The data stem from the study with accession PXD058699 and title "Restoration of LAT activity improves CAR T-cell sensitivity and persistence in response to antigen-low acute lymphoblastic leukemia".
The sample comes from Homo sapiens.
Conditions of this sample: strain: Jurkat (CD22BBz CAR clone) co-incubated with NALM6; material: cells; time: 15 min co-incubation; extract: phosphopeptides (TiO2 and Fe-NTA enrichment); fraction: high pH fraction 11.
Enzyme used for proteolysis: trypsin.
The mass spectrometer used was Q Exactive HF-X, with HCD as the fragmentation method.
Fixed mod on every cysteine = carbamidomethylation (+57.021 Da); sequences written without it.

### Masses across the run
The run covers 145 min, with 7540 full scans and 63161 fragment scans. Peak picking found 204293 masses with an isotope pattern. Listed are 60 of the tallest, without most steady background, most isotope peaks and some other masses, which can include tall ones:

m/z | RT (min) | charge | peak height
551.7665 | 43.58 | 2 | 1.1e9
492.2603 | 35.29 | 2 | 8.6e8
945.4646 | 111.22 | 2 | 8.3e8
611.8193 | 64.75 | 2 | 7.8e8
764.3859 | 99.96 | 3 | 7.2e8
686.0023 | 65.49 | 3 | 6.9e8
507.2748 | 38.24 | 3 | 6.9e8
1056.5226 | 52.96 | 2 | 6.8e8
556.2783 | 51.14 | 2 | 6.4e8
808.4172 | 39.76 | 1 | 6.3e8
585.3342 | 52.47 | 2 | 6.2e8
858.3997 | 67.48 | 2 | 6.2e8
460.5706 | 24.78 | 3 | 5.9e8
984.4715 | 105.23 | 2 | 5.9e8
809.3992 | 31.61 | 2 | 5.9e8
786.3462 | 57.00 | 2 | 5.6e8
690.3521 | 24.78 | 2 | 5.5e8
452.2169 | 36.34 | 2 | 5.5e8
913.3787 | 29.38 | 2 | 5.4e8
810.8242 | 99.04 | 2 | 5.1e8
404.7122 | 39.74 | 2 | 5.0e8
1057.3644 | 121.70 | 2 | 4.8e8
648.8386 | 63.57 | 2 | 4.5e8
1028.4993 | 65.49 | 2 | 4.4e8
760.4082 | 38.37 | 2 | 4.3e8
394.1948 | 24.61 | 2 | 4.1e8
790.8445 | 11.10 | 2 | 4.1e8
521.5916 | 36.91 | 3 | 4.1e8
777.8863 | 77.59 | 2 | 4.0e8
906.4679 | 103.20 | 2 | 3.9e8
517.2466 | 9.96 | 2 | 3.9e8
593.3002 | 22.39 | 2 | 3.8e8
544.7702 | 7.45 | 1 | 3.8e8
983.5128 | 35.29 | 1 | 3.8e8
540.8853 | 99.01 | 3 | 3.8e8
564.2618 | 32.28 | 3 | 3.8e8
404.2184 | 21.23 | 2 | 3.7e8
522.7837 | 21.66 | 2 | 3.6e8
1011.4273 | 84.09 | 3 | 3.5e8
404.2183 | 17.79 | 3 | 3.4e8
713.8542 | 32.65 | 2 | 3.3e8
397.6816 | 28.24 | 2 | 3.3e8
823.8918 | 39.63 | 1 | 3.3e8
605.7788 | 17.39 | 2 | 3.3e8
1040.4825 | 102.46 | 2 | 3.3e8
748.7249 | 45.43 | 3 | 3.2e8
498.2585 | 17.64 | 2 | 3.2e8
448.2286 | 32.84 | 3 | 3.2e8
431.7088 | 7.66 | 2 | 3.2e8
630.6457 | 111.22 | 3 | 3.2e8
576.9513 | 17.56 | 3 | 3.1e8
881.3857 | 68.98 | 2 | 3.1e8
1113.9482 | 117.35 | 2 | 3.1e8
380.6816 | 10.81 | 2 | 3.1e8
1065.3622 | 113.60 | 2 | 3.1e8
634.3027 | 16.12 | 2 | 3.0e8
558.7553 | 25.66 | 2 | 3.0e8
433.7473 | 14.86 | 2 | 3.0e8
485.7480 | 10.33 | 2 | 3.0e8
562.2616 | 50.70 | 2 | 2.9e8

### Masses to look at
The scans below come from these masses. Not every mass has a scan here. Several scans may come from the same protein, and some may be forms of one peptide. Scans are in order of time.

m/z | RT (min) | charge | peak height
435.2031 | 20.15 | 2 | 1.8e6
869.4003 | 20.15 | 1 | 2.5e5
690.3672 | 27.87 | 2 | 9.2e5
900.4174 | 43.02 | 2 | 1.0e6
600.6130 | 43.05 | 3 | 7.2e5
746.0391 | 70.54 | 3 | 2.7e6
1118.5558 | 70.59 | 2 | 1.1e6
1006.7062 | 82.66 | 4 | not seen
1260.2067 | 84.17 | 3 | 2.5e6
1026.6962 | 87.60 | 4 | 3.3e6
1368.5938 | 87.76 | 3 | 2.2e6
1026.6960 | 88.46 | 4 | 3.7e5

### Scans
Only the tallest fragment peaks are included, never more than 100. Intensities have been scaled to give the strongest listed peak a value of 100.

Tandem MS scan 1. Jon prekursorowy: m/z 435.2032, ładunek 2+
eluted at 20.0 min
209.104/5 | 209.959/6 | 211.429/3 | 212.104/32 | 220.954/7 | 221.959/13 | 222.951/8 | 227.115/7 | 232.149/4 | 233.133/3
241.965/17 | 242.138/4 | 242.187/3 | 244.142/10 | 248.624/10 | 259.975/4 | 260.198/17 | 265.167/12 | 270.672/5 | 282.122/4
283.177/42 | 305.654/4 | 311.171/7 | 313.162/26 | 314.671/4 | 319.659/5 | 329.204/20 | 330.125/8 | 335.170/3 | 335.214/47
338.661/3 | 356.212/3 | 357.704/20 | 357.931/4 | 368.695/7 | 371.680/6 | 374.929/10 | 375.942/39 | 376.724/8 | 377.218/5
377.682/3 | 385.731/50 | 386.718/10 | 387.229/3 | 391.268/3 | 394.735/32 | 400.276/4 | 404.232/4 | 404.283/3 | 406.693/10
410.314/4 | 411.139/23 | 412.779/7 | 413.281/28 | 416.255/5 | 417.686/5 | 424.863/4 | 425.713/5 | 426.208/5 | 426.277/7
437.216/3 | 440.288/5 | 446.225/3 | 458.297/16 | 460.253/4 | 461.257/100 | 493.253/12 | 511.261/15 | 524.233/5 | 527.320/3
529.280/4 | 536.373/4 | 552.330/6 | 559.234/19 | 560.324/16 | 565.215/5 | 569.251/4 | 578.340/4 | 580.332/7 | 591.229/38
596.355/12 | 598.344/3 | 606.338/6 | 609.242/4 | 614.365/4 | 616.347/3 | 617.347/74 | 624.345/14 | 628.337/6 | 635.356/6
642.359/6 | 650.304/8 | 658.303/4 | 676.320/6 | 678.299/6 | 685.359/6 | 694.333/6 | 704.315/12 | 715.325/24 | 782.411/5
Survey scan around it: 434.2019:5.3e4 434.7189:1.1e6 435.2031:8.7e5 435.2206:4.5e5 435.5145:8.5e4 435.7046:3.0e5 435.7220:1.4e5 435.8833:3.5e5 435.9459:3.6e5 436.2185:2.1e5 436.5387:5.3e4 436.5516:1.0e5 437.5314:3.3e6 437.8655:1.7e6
Peak annotations:
| m/z | ion |
|---|---|
| 335.214 | y3 |
| 559.234 | y5 |
| 658.303 | y6 |
| 715.325 | y7 |
| 406.693 | y8²⁺ |
| 212.104 | b3 |
| 311.171 | b4 |
| 404.232 | y4-H3PO4 |
| 461.257 | y5-H3PO4 |
| 560.324 | y6-H3PO4 |
| 617.347 | y7-H3PO4 |
| 357.704 | y8-H3PO4²⁺ |
| 437.216 | b6-H3PO4 |
| 283.177 | a4 |
Best candidate: GPGVGS[Phospho]PGR[Label:13C(6)], firm
From: Rho guanine nucleotide exchange factor 25 (ARHGEF25, Q86VW2)

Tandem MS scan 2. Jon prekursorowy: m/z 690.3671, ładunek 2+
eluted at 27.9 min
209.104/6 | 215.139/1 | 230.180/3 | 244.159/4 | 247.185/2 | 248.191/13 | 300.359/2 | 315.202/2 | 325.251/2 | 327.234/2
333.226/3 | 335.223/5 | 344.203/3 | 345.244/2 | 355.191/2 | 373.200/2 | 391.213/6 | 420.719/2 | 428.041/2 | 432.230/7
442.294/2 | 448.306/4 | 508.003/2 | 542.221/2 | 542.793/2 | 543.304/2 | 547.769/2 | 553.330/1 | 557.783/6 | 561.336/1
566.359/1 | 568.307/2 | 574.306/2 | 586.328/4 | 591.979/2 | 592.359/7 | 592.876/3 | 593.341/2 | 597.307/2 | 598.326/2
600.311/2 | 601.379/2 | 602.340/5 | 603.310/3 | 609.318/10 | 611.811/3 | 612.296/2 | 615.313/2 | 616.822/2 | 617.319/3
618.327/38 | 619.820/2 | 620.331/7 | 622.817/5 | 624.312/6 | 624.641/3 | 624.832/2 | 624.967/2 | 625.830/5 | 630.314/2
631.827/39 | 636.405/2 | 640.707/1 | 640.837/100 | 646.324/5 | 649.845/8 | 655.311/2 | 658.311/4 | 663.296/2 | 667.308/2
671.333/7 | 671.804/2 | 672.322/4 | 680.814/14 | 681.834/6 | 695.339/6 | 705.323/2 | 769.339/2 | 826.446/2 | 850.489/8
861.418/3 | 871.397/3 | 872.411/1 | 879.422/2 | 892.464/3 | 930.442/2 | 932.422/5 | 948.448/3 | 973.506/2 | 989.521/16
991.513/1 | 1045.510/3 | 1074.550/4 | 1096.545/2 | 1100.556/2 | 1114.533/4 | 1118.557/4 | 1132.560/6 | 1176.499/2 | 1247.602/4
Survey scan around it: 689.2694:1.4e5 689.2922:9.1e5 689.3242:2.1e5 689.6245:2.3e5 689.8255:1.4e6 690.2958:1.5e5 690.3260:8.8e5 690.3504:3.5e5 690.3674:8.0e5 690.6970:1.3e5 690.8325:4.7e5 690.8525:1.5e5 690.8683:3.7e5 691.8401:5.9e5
Peak annotations:
| m/z | ion |
|---|---|
| 248.191 | y2 |
| 335.223 | y3 |
| 448.306 | y4 |
| 892.464 | y8 |
| 989.521 | y9 |
| 1118.557 | y10 |
| 1247.602 | y11 |
| 624.312 | y11²⁺ |
| 391.213 | b3 |
| 932.422 | b8 |
| 1045.510 | b9 |
| 1132.560 | b10 |
| 615.313 | b11²⁺ |
| 230.180 | y2-H2O |
| 1100.556 | y10-H2O |
| 244.159 | b2-H2O |
| 373.200 | b3-H2O |
| 1114.533 | b10-H2O |
Best candidate: K[Label:2H(4)]EEPSQNDISPK[Label:2H(4)], firm
From: Nucleolar RNA helicase 2 (DDX21, Q9NR30)

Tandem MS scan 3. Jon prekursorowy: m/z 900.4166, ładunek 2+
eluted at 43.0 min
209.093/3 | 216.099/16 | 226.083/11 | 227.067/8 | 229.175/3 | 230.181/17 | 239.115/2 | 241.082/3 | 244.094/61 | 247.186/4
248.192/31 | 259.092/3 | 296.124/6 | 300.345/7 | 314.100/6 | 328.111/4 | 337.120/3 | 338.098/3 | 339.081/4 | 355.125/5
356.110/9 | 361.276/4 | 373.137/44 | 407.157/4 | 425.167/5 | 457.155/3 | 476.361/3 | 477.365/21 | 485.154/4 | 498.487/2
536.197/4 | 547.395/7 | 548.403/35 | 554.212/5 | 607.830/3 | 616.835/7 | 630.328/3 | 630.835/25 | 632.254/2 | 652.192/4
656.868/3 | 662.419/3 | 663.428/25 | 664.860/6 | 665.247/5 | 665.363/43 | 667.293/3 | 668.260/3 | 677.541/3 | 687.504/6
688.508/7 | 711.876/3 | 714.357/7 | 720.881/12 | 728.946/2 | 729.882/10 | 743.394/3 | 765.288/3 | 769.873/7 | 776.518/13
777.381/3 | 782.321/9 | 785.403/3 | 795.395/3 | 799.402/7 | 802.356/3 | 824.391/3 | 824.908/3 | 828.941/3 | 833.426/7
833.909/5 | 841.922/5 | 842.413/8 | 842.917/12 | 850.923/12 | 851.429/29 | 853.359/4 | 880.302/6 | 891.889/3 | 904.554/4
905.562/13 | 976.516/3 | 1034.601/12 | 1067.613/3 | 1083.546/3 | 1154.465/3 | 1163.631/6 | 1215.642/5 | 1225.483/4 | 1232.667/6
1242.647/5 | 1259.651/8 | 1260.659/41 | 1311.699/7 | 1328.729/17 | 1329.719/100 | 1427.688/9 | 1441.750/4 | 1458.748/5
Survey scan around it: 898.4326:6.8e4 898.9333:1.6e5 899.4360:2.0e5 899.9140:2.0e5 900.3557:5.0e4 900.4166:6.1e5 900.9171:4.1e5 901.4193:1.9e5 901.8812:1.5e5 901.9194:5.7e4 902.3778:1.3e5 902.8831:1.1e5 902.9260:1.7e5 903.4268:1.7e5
Peak annotations:
| m/z | ion |
|---|---|
| 248.192 | y2 |
| 477.365 | y4 |
| 548.403 | y5 |
| 663.428 | y6 |
| 776.518 | y7 |
| 905.562 | y8 |
| 1034.601 | y9 |
| 1163.631 | y10 |
| 1427.688 | y12 |
| 714.357 | y12²⁺ |
| 244.094 | b2 |
| 373.137 | b3 |
| 230.181 | y2-H2O |
| 1232.667 | y11-H3PO4 |
| 616.835 | y11-H3PO4²⁺ |
| 1329.719 | y12-H3PO4 |
| 665.363 | y12-H3PO4²⁺ |
| 1458.748 | y13-H3PO4 |
| 729.882 | y13-H3PO4²⁺ |
| 769.873 | y13-H2O²⁺ |
| 226.083 | b2-H2O |
| 227.067 | b2-NH3 |
| 355.125 | b3-H2O |
| 356.110 | b3-NH3 |
| 668.260 | b6-H3PO4 |
| 1154.465 | b10-H3PO4 |
| 1225.483 | b11-H3PO4 |
| 216.099 | a2 |
| 851.429 | parent-H3PO4²⁺ |
| 241.082 | internal-EE-H2O |
| 259.092 | internal-EE |
| 652.192 | internal-PS[Phospho]EEE |
Best candidate: NEEPS[Phospho]EEEIDAPK[Label:2H(4)]PK[Label:2H(4)], firm
From: Nucleolar RNA helicase 2 (DDX21, Q9NR30)

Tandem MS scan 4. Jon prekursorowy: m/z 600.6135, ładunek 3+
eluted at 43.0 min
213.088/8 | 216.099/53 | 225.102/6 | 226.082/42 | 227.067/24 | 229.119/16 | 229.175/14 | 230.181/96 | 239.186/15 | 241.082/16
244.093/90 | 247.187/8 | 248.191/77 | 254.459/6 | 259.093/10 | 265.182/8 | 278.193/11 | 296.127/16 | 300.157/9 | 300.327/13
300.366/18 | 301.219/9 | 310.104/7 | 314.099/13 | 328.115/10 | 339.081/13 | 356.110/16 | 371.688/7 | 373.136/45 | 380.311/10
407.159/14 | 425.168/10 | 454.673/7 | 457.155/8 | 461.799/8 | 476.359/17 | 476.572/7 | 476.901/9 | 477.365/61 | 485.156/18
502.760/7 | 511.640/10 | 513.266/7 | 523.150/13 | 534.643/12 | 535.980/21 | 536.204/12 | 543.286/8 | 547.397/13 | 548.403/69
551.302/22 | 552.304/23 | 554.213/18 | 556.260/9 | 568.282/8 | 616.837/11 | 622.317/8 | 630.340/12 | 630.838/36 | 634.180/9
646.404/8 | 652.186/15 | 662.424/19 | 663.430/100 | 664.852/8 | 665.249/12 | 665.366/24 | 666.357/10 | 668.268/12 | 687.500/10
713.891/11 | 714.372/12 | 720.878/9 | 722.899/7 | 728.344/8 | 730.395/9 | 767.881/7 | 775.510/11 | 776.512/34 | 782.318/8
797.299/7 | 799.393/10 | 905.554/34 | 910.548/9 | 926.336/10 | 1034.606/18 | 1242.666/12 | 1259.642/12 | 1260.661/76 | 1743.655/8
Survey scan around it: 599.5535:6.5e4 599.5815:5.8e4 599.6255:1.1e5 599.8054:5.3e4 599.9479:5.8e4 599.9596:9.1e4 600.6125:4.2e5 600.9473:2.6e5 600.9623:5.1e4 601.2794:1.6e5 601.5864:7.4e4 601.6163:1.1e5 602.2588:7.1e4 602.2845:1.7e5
The same neutral mass as scan 3, at another charge and at about the same time. Shared peaks include that scan's b3, y2, y4, y5, y6, y7, y8 and y9.
Peak annotations:
| m/z | ion |
|---|---|
| 248.191 | y2 |
| 380.311 | y3 |
| 477.365 | y4 |
| 239.186 | y4²⁺ |
| 548.403 | y5 |
| 663.430 | y6 |
| 776.512 | y7 |
| 905.554 | y8 |
| 1034.606 | y9 |
| 476.572 | y12³⁺ |
| 244.093 | b2 |
| 373.136 | b3 |
| 230.181 | y2-H2O |
| 646.404 | y6-NH3 |
| 616.837 | y11-H3PO4²⁺ |
| 665.366 | y12-H3PO4²⁺ |
| 226.082 | b2-H2O |
| 227.067 | b2-NH3 |
| 356.110 | b3-NH3 |
| 797.299 | b7-H3PO4 |
| 926.336 | b8-H3PO4 |
| 216.099 | a2 |
| 229.119 | internal-ID |
| 241.082 | internal-EE-H2O |
| 259.093 | internal-EE |
| 300.157 | internal-IDA |
| 301.219 | internal-APK[Label:2H(4)] |
| 652.186 | internal-PS[Phospho]EEE |
Best candidate: NEEPS[Phospho]EEEIDAPK[Label:2H(4)]PK[Label:2H(4)], firm
From: Nucleolar RNA helicase 2 (DDX21, Q9NR30)

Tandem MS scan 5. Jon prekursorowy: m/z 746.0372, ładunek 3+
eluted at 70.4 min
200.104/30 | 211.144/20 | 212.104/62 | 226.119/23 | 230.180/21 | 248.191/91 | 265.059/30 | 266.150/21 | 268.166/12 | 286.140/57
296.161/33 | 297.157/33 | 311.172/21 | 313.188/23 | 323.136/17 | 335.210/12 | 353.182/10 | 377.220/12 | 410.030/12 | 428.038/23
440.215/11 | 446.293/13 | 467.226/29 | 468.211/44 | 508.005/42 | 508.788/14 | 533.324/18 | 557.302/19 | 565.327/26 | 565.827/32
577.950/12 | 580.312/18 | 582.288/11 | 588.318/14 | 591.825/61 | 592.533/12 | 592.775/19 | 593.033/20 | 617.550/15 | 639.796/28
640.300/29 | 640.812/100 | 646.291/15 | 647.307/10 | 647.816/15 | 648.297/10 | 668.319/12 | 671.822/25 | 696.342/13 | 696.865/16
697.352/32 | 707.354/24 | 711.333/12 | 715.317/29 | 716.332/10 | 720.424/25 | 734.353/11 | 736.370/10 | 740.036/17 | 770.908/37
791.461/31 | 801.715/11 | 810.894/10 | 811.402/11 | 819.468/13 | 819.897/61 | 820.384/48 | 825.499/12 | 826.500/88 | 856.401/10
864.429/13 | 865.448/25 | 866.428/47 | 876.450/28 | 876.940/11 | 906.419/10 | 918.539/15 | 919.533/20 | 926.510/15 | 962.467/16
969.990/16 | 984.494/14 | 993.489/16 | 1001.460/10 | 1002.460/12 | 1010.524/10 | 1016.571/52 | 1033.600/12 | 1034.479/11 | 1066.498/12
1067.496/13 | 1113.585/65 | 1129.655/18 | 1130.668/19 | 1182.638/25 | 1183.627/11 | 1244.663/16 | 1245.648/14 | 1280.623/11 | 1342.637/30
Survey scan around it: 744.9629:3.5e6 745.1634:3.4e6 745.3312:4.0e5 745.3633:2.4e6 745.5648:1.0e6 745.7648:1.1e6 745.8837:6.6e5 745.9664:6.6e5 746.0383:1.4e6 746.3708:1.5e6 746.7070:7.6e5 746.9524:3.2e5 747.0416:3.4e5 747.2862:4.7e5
Peak annotations:
| m/z | ion |
|---|---|
| 248.191 | y2 |
| 446.293 | y4 |
| 533.324 | y5 |
| 826.500 | y8 |
| 993.489 | y9 |
| 1342.637 | y12 |
| 671.822 | y12²⁺ |
| 819.897 | y15²⁺ |
| 962.467 | y18²⁺ |
| 200.104 | b2 |
| 313.188 | b3 |
| 230.180 | y2-H2O |
| 1244.663 | y12-H3PO4 |
| 770.908 | y15-H3PO4²⁺ |
| 810.894 | y15-H2O²⁺ |
| 296.161 | b3-NH3 |
| 353.182 | b4-NH3 |
| 467.226 | b5-H2O |
| 468.211 | b5-NH3 |
| 580.312 | b6-H2O |
| 1034.479 | b20-H2O²⁺ |
| 740.036 | parent-H2O³⁺ |
| 286.140 | internal-LGD |
| 297.157 | internal-PQA |
| 811.402 | y15-H2O²⁺ 13C |
Best candidate: QALGDIPQAPHDS[Phospho]PPVSPTPK[Label:2H(4)], firm
From: Rho guanine nucleotide exchange factor 25 (ARHGEF25, Q86VW2)

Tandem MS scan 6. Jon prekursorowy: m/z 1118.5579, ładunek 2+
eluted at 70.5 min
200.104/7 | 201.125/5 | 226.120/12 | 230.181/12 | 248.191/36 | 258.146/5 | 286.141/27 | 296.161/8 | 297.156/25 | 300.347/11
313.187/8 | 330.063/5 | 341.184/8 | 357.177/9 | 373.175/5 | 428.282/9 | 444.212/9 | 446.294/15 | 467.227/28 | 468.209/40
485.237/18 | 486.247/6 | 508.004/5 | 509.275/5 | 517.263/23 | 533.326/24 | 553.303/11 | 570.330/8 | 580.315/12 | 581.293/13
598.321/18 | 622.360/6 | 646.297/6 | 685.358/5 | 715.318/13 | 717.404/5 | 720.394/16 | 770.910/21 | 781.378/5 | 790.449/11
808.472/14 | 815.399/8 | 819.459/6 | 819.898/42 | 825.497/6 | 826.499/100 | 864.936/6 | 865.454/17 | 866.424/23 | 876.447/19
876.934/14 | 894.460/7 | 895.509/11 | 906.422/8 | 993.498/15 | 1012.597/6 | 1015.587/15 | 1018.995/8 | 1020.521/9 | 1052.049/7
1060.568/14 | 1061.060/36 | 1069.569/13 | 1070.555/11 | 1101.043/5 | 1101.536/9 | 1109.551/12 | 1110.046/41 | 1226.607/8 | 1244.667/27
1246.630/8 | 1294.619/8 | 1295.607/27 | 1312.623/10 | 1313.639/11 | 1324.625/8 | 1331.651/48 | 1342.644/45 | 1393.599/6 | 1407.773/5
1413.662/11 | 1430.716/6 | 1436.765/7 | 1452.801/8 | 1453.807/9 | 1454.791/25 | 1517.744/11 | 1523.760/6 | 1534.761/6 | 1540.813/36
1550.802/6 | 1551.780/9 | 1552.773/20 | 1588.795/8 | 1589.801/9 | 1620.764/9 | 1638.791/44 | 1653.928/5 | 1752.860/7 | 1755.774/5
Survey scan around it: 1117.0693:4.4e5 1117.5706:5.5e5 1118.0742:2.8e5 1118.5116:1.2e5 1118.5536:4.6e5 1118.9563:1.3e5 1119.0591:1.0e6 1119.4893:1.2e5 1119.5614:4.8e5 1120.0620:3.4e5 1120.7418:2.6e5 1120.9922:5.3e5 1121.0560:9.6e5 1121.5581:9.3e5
Same neutral mass as scan 5, at another charge and at about the same time. The peaks in common include scan 5's b3, y2, y4, y5, y8, y9, y12 and y15²⁺.
Peak annotations:
| m/z | ion |
|---|---|
| 248.191 | y2 |
| 446.294 | y4 |
| 533.326 | y5 |
| 826.499 | y8 |
| 993.498 | y9 |
| 1342.644 | y12 |
| 1413.662 | y13 |
| 1638.791 | y15 |
| 819.898 | y15²⁺ |
| 876.447 | y16²⁺ |
| 1018.995 | y19²⁺ |
| 200.104 | b2 |
| 313.187 | b3 |
| 485.237 | b5 |
| 598.321 | b6 |
| 894.460 | b9 |
| 230.181 | y2-H2O |
| 428.282 | y4-H2O |
| 895.509 | y9-H3PO4 |
| 1244.667 | y12-H3PO4 |
| 1324.625 | y12-H2O |
| 1540.813 | y15-H3PO4 |
| 1620.764 | y15-H2O |
| 770.910 | y15-H3PO4²⁺ |
| 296.161 | b3-NH3 |
| 467.227 | b5-H2O |
| 468.209 | b5-NH3 |
| 580.315 | b6-H2O |
| 581.293 | b6-NH3 |
| 1312.623 | b13-H3PO4 |
| 1393.599 | b13-NH3 |
| 570.330 | a6 |
| 1069.569 | parent-H3PO4²⁺ |
| 1109.551 | parent-H2O²⁺ |
| 1110.046 | parent-NH3²⁺ |
| 226.120 | internal-PQ |
| 286.141 | internal-LGD |
| 297.156 | internal-PQA |
| 357.177 | internal-ALGD |
| 646.297 | internal-PQAPHD |
Best candidate: QALGDIPQAPHDS[Phospho]PPVSPTPK[Label:2H(4)], firm
From: Rho guanine nucleotide exchange factor 25 (ARHGEF25, Q86VW2)

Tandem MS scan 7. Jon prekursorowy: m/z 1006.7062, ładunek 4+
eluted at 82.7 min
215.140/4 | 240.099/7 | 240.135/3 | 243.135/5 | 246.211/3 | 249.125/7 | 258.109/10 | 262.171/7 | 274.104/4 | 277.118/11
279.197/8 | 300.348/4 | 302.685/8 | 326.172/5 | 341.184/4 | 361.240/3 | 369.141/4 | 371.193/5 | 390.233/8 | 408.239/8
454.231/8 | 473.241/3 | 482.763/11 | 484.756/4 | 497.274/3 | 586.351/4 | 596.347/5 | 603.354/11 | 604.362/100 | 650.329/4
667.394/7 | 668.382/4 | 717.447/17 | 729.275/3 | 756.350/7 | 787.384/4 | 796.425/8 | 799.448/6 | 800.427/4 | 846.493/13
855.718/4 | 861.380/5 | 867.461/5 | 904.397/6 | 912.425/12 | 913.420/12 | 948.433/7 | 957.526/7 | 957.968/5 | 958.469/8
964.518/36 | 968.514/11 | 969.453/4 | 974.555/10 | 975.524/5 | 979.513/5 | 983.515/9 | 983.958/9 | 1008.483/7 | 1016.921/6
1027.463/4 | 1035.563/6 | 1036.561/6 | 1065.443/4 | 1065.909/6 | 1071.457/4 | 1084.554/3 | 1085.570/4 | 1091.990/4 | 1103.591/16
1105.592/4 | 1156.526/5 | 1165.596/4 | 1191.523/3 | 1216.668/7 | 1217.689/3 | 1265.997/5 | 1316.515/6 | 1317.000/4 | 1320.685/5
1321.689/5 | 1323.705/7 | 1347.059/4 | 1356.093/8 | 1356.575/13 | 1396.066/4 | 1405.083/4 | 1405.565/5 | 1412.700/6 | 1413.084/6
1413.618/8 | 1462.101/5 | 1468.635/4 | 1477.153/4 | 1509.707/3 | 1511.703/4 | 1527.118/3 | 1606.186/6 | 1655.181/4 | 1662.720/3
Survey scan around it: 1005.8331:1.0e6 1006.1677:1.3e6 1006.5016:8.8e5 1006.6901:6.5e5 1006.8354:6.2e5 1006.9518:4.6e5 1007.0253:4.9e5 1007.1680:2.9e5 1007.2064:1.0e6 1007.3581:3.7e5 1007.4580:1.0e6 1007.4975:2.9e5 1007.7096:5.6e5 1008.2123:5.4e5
Peak annotations:
| m/z | ion |
|---|---|
| 279.197 | y2 |
| 408.239 | y3 |
| 604.362 | y5 |
| 302.685 | y5²⁺ |
| 717.447 | y6 |
| 846.493 | y7 |
| 974.555 | y8 |
| 1103.591 | y9 |
| 1216.668 | y10 |
| 246.211 | b2 |
| 912.425 | b16²⁺ |
| 262.171 | y2-NH3 |
| 390.233 | y3-H2O |
| 586.351 | y5-H2O |
| 957.526 | y8-NH3 |
| 1085.570 | y9-H2O |
| 1091.990 | y19-H2O²⁺ |
| 1156.526 | y20-H2O²⁺ |
| 1396.066 | b25-NH3²⁺ |
| 326.172 | internal-PVE |
| 371.193 | internal-IEQ |
| 454.231 | internal-PVEQ |
Best candidate: LK[Label:2H(4)]NGFPHPEPDCNPSEAAS[Phospho]EESNSEIEQEIPVEQK[Label:2H(4)], speculative or LK[Label:2H(4)]NGFPHPEPDCNPSEAASEESNS[Phospho]EIEQEIPVEQK[Label:2H(4)], speculative or LK[Label:2H(4)]NGFPHPEPDCNPSEAASEES[Phospho]NSEIEQEIPVEQK[Label:2H(4)], speculative
Localization is not certain.
From: Nucleolar RNA helicase 2 (DDX21, Q9NR30)

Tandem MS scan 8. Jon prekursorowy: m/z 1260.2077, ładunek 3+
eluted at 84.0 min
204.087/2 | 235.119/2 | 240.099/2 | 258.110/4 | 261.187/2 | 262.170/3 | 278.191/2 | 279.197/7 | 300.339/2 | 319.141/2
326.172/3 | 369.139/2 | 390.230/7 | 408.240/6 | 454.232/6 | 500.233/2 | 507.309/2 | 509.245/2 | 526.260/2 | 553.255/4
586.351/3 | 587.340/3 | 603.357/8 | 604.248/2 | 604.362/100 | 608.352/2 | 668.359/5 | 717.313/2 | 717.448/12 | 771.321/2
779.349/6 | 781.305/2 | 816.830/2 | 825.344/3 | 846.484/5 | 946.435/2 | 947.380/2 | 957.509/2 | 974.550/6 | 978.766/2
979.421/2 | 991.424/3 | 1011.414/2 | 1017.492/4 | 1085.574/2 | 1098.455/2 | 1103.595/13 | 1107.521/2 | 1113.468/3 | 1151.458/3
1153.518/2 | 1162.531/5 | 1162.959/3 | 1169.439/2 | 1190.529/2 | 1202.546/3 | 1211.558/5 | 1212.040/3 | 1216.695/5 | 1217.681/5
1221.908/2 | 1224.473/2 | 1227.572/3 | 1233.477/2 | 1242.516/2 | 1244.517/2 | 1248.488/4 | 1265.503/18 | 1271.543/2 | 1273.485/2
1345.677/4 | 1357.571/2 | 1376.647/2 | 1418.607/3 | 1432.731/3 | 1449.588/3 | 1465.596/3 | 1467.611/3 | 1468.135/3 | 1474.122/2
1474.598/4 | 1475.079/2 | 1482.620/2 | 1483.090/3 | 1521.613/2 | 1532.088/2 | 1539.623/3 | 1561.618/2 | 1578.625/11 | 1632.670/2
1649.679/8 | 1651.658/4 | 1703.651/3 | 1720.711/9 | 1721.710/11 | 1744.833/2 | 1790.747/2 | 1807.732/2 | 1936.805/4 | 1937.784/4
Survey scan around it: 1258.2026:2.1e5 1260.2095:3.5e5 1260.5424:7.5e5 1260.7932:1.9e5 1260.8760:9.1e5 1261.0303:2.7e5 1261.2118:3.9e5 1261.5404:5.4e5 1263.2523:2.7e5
Peak annotations:
| m/z | ion |
|---|---|
| 279.197 | y2 |
| 408.240 | y3 |
| 507.309 | y4 |
| 604.362 | y5 |
| 717.448 | y6 |
| 846.484 | y7 |
| 974.550 | y8 |
| 1103.595 | y9 |
| 1216.695 | y10 |
| 1432.731 | y12 |
| 319.141 | b3 |
| 553.255 | b5 |
| 779.349 | b7 |
| 991.424 | b9 |
| 1151.458 | b10 |
| 1265.503 | b11 |
| 1449.588 | b13 |
| 1578.625 | b14 |
| 1649.679 | b15 |
| 825.344 | b15²⁺ |
| 1720.711 | b16 |
| 1807.732 | b17 |
| 1936.805 | b18 |
| 261.187 | y2-H2O |
| 262.170 | y2-NH3 |
| 390.230 | y3-H2O |
| 586.351 | y5-H2O |
| 587.340 | y5-NH3 |
| 957.509 | y8-NH3 |
| 1085.574 | y9-H2O |
| 1744.833 | y15-H3PO4 |
| 1721.710 | y30-H2O²⁺ |
| 1248.488 | b11-NH3 |
| 1561.618 | b14-NH3 |
| 781.305 | b14-NH3²⁺ |
| 1632.670 | b15-NH3 |
| 816.830 | b15-NH3²⁺ |
| 1703.651 | b16-NH3 |
| 1482.620 | b27-H3PO4²⁺ |
| 235.119 | internal-PH |
| 240.099 | internal-EQ-H2O |
| 258.110 | internal-EQ |
| 326.172 | internal-PVE |
| 454.232 | internal-PVEQ |
| 500.233 | internal-EIEQ |
Best candidate: NGFPHPEPDCNPSEAASEES[Phospho]NSEIEQEIPVEQK[Label:2H(4)], fair or NGFPHPEPDCNPSEAASEESNS[Phospho]EIEQEIPVEQK[Label:2H(4)], speculative or NGFPHPEPDCNPSEAAS[Phospho]EESNSEIEQEIPVEQK[Label:2H(4)], speculative
Localization is not certain.
From: Nucleolar RNA helicase 2 (DDX21, Q9NR30)

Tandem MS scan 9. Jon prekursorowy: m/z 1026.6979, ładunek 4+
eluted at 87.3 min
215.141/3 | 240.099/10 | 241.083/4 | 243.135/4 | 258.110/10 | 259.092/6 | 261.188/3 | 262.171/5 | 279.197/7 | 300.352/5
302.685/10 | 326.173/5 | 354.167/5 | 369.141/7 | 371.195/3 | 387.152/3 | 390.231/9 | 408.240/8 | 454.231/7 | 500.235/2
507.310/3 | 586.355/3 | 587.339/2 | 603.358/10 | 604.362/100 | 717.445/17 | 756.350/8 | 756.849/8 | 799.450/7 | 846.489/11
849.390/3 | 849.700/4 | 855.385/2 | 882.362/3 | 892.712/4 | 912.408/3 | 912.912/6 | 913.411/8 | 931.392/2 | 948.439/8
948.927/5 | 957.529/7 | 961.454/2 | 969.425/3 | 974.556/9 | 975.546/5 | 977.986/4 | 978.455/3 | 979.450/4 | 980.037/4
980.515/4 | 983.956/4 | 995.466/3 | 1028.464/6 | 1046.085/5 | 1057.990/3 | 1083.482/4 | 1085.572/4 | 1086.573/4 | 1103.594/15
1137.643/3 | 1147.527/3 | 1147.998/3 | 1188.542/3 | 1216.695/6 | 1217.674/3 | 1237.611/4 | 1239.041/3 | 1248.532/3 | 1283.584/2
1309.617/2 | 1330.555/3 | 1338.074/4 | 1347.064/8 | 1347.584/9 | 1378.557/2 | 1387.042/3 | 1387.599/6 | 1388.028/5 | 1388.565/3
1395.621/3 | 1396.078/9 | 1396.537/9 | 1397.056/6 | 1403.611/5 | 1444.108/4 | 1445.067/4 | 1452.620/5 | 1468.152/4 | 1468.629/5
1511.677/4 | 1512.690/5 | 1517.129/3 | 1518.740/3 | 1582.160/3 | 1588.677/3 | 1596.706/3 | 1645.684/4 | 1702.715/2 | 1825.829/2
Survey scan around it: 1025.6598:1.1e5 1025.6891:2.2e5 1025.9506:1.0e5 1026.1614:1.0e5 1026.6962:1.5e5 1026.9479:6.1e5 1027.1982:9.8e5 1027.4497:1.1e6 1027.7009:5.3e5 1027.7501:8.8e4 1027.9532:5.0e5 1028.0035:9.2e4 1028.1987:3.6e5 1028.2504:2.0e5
Peak annotations:
| m/z | ion |
|---|---|
| 279.197 | y2 |
| 408.240 | y3 |
| 507.310 | y4 |
| 604.362 | y5 |
| 302.685 | y5²⁺ |
| 717.445 | y6 |
| 846.489 | y7 |
| 974.556 | y8 |
| 1103.594 | y9 |
| 1216.695 | y10 |
| 1512.690 | y12 |
| 756.849 | y12²⁺ |
| 912.408 | b16²⁺ |
| 261.188 | y2-H2O |
| 262.171 | y2-NH3 |
| 390.231 | y3-H2O |
| 586.355 | y5-H2O |
| 587.339 | y5-NH3 |
| 957.529 | y8-NH3 |
| 1085.572 | y9-H2O |
| 1086.573 | y9-NH3 |
| 912.912 | y15-H3PO4²⁺ |
| 215.141 | internal-EI-CO |
| 240.099 | internal-EQ-H2O |
| 241.083 | internal-EE-H2O |
| 243.135 | internal-EI |
| 258.110 | internal-EQ |
| 259.092 | internal-EE |
| 326.173 | internal-PVE |
| 369.141 | internal-EQE-H2O |
| 371.195 | internal-IEQ |
| 387.152 | internal-EQE |
| 454.231 | internal-PVEQ |
| 500.235 | internal-EIEQ |
| 913.411 | y15-H3PO4²⁺ 13C |
Best candidate: LK[Label:2H(4)]NGFPHPEPDCNPSEAASEES[Phospho]NS[Phospho]EIEQEIPVEQK[Label:2H(4)], tentative or LK[Label:2H(4)]NGFPHPEPDCNPSEAAS[Phospho]EES[Phospho]NSEIEQEIPVEQK[Label:2H(4)], speculative or LK[Label:2H(4)]NGFPHPEPDCNPSEAAS[Phospho]EESNS[Phospho]EIEQEIPVEQK[Label:2H(4)], speculative or LK[Label:2H(4)]NGFPHPEPDCNPS[Phospho]EAAS[Phospho]EESNSEIEQEIPVEQK[Label:2H(4)], speculative
Localization is not certain.
From: Nucleolar RNA helicase 2 (DDX21, Q9NR30), if the peptide is right

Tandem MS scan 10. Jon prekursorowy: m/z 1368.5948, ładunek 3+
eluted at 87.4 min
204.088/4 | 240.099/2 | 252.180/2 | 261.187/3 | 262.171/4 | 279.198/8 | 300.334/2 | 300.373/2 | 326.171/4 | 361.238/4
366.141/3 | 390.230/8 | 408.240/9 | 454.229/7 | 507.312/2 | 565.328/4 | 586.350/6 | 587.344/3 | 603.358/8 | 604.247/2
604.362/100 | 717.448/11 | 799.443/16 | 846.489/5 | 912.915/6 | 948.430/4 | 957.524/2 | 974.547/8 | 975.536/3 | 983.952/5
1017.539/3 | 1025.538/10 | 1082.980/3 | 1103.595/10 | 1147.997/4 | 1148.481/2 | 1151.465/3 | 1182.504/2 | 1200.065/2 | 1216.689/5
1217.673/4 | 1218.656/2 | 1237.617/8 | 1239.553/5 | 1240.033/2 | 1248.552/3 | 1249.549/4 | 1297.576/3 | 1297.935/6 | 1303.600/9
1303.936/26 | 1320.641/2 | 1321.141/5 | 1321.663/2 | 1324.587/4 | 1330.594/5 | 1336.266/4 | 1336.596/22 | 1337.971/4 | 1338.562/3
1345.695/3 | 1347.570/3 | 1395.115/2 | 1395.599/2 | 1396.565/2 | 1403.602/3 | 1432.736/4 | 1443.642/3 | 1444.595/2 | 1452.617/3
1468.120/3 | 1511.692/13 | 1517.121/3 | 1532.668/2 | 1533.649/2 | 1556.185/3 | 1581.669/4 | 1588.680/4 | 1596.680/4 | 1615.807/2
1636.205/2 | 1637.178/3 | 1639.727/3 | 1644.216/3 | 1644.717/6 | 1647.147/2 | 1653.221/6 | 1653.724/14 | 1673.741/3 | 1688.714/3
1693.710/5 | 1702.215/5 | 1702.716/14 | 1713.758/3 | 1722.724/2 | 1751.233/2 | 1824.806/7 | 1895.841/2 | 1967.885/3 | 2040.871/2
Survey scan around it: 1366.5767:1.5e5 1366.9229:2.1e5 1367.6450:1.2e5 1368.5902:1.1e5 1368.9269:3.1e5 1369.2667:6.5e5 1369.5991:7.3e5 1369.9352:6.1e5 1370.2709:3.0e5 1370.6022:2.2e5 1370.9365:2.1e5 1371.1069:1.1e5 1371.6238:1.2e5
Peak annotations:
| m/z | ion |
|---|---|
| 279.198 | y2 |
| 408.240 | y3 |
| 507.312 | y4 |
| 604.362 | y5 |
| 717.448 | y6 |
| 846.489 | y7 |
| 974.547 | y8 |
| 1103.595 | y9 |
| 1216.689 | y10 |
| 1345.695 | y11 |
| 1432.736 | y12 |
| 1713.758 | y14 |
| 261.187 | y2-H2O |
| 262.171 | y2-NH3 |
| 390.230 | y3-H2O |
| 586.350 | y5-H2O |
| 587.344 | y5-NH3 |
| 957.524 | y8-NH3 |
| 1615.807 | y14-H3PO4 |
| 1824.806 | y15-H2O |
| 912.915 | y15-H2O²⁺ |
| 2040.871 | y17-H3PO4 |
| 1240.033 | y21-H2O²⁺ |
| 1248.552 | y22-H3PO4²⁺ |
| 326.171 | internal-PVE |
| 454.229 | internal-PVEQ |
Best candidate: LK[Label:2H(4)]NGFPHPEPDCNPSEAAS[Phospho]EES[Phospho]NSEIEQEIPVEQK[Label:2H(4)], speculative or LK[Label:2H(4)]NGFPHPEPDCNPS[Phospho]EAASEES[Phospho]NSEIEQEIPVEQK[Label:2H(4)], speculative or LK[Label:2H(4)]NGFPHPEPDCNPSEAASEES[Phospho]NS[Phospho]EIEQEIPVEQK[Label:2H(4)], speculative or LK[Label:2H(4)]NGFPHPEPDCNPSEAAS[Phospho]EESNS[Phospho]EIEQEIPVEQK[Label:2H(4)], speculative
Localization is not certain.
From: Nucleolar RNA helicase 2 (DDX21, Q9NR30), if the peptide is right

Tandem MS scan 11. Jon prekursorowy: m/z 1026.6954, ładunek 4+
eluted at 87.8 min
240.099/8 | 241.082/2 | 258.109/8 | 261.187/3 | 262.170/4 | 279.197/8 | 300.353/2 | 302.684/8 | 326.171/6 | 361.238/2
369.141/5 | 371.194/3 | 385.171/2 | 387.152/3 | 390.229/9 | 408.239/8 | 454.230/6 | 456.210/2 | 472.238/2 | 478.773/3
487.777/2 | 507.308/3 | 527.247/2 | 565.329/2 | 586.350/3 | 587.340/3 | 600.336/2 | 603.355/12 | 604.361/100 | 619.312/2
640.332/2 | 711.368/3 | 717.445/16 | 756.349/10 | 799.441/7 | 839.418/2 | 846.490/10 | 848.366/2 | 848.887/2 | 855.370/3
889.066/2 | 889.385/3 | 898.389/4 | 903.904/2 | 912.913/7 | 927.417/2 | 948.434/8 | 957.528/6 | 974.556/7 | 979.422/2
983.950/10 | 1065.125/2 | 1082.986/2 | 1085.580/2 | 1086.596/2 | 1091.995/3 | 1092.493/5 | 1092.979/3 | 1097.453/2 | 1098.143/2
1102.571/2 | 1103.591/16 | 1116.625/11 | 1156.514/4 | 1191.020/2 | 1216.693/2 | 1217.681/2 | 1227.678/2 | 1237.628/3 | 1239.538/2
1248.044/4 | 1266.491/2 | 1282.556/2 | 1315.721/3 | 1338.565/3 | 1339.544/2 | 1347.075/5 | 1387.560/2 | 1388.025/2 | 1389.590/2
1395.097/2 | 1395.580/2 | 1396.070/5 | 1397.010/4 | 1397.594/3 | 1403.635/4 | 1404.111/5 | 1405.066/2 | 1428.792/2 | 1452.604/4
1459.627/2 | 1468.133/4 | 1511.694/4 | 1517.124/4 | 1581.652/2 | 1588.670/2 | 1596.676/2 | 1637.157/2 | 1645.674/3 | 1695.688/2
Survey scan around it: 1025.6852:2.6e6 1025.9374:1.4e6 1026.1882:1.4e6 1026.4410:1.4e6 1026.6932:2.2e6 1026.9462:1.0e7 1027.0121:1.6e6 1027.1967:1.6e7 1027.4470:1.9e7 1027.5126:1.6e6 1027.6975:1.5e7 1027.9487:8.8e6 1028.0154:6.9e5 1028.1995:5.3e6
Peak annotations:
| m/z | ion |
|---|---|
| 279.197 | y2 |
| 408.239 | y3 |
| 507.308 | y4 |
| 604.361 | y5 |
| 302.684 | y5²⁺ |
| 717.445 | y6 |
| 846.490 | y7 |
| 974.556 | y8 |
| 487.777 | y8²⁺ |
| 1103.591 | y9 |
| 261.187 | y2-H2O |
| 262.170 | y2-NH3 |
| 390.229 | y3-H2O |
| 586.350 | y5-H2O |
| 587.340 | y5-NH3 |
| 957.528 | y8-NH3 |
| 478.773 | y8-H2O²⁺ |
| 1085.580 | y9-H2O |
| 912.913 | y15-H3PO4²⁺ |
| 1091.995 | y19-H3PO4²⁺ |
| 1156.514 | y20-H3PO4²⁺ |
| 903.904 | b16-NH3²⁺ |
| 1082.986 | b20-NH3²⁺ |
| 1395.580 | b25-H3PO4²⁺ |
| 240.099 | internal-EQ-H2O |
| 258.109 | internal-EQ |
| 326.171 | internal-PVE |
| 369.141 | internal-EQE-H2O |
| 371.194 | internal-IEQ |
| 385.171 | internal-PSEA |
| 387.152 | internal-EQE |
| 454.230 | internal-PVEQ |
| 456.210 | internal-PSEAA |
| 1092.493 | y19-H3PO4²⁺ 13C |
| 1396.070 | b25-H3PO4²⁺ 13C |
Best candidate: LK[Label:2H(4)]NGFPHPEPDCNPSEAASEES[Phospho]NS[Phospho]EIEQEIPVEQK[Label:2H(4)], tentative or LK[Label:2H(4)]NGFPHPEPDCNPSEAAS[Phospho]EES[Phospho]NSEIEQEIPVEQK[Label:2H(4)], speculative or LK[Label:2H(4)]NGFPHPEPDCNPSEAAS[Phospho]EESNS[Phospho]EIEQEIPVEQK[Label:2H(4)], speculative
Localization is not certain.
From: Nucleolar RNA helicase 2 (DDX21, Q9NR30), if the peptide is right

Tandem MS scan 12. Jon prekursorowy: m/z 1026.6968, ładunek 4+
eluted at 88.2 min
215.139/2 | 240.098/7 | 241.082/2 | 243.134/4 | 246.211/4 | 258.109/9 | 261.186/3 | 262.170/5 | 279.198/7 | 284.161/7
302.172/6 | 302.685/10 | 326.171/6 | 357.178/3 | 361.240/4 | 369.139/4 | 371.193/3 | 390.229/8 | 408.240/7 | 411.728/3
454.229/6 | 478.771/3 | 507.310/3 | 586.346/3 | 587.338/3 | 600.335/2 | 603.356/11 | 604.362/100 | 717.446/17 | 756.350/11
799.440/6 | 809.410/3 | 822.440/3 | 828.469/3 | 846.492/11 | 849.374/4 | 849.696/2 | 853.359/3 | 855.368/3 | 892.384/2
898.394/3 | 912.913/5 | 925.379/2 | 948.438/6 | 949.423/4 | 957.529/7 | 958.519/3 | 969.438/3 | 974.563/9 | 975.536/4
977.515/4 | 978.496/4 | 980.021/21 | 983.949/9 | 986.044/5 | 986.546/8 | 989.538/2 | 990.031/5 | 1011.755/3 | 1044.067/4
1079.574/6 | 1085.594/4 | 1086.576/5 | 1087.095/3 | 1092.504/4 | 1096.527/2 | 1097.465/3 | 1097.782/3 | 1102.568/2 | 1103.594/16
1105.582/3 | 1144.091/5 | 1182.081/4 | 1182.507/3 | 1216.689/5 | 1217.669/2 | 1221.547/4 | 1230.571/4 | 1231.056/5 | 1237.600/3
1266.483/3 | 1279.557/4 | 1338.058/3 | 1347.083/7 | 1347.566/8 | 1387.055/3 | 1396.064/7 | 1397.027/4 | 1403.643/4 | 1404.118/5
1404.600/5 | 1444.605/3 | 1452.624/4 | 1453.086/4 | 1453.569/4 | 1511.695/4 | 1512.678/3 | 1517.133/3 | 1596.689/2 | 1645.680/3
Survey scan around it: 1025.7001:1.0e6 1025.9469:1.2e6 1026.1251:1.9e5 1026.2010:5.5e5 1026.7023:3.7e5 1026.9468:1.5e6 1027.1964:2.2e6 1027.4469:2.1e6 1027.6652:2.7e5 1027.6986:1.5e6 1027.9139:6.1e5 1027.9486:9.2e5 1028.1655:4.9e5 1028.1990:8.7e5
Peak annotations:
| m/z | ion |
|---|---|
| 279.198 | y2 |
| 408.240 | y3 |
| 507.310 | y4 |
| 604.362 | y5 |
| 302.685 | y5²⁺ |
| 717.446 | y6 |
| 846.492 | y7 |
| 1103.594 | y9 |
| 246.211 | b2 |
| 261.186 | y2-H2O |
| 262.170 | y2-NH3 |
| 390.229 | y3-H2O |
| 586.346 | y5-H2O |
| 587.338 | y5-NH3 |
| 957.529 | y8-NH3 |
| 478.771 | y8-H2O²⁺ |
| 600.335 | y10-NH3²⁺ |
| 912.913 | y15-H3PO4²⁺ |
| 215.139 | internal-EI-CO |
| 240.098 | internal-EQ-H2O |
| 243.134 | internal-EI |
| 258.109 | internal-EQ |
| 326.171 | internal-PVE |
| 357.178 | internal-VEQ |
| 371.193 | internal-IEQ |
| 454.229 | internal-PVEQ |
Best candidate: LK[Label:2H(4)]NGFPHPEPDCNPSEAASEES[Phospho]NS[Phospho]EIEQEIPVEQK[Label:2H(4)], speculative or LK[Label:2H(4)]NGFPHPEPDCNPSEAAS[Phospho]EES[Phospho]NSEIEQEIPVEQK[Label:2H(4)], speculative or LK[Label:2H(4)]NGFPHPEPDCNPSEAAS[Phospho]EESNS[Phospho]EIEQEIPVEQK[Label:2H(4)], speculative or LK[Label:2H(4)]NGFPHPEPDCNPS[Phospho]EAAS[Phospho]EESNSEIEQEIPVEQK[Label:2H(4)], speculative
Localization is not certain.
From: Nucleolar RNA helicase 2 (DDX21, Q9NR30), if the peptide is right

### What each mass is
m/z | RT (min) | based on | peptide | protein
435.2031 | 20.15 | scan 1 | GPGVGS[Phospho]PGR[Label:13C(6)] | ARHGEF25
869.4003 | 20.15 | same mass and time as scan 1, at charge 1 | GPGVGS[Phospho]PGR[Label:13C(6)] | ARHGEF25
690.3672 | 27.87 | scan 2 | K[Label:2H(4)]EEPSQNDISPK[Label:2H(4)] | DDX21
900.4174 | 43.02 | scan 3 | NEEPS[Phospho]EEEIDAPK[Label:2H(4)]PK[Label:2H(4)] | DDX21
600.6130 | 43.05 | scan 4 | NEEPS[Phospho]EEEIDAPK[Label:2H(4)]PK[Label:2H(4)] | DDX21
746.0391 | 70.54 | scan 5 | QALGDIPQAPHDS[Phospho]PPVSPTPK[Label:2H(4)] | ARHGEF25
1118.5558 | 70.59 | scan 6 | QALGDIPQAPHDS[Phospho]PPVSPTPK[Label:2H(4)] | ARHGEF25
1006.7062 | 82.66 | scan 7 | LK[Label:2H(4)]NGFPHPEPDCNPSEAAS[Phospho]EESNSEIEQEIPVEQK[Label:2H(4)] (site uncertain) | DDX21
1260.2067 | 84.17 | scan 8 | NGFPHPEPDCNPSEAASEES[Phospho]NSEIEQEIPVEQK[Label:2H(4)] (site uncertain) | DDX21
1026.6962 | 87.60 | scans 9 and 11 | LK[Label:2H(4)]NGFPHPEPDCNPSEAASEES[Phospho]NS[Phospho]EIEQEIPVEQK[Label:2H(4)] (uncertain) | DDX21, if the peptide is right
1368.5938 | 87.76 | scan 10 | LK[Label:2H(4)]NGFPHPEPDCNPSEAAS[Phospho]EES[Phospho]NSEIEQEIPVEQK[Label:2H(4)] (only a guess) | DDX21, if the peptide is right
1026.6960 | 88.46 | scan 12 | LK[Label:2H(4)]NGFPHPEPDCNPSEAASEES[Phospho]NS[Phospho]EIEQEIPVEQK[Label:2H(4)] (only a guess) | DDX21, if the peptide is right

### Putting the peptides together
- Scans 1, 5 and 6: 2 peptides of Rho guanine nucleotide exchange factor 25 (ARHGEF25, Q86VW2). These scans cover residues 496-504 and 544-564 of its 580 residues.
- Scans 2, 3, 4, 7 and 8: 4 peptides of Nucleolar RNA helicase 2 (DDX21, Q9NR30). These scans cover residues 80-91, 117-131 and 150-184 of its 783 residues. Scans 9, 10, 11 and 12 may belong here too.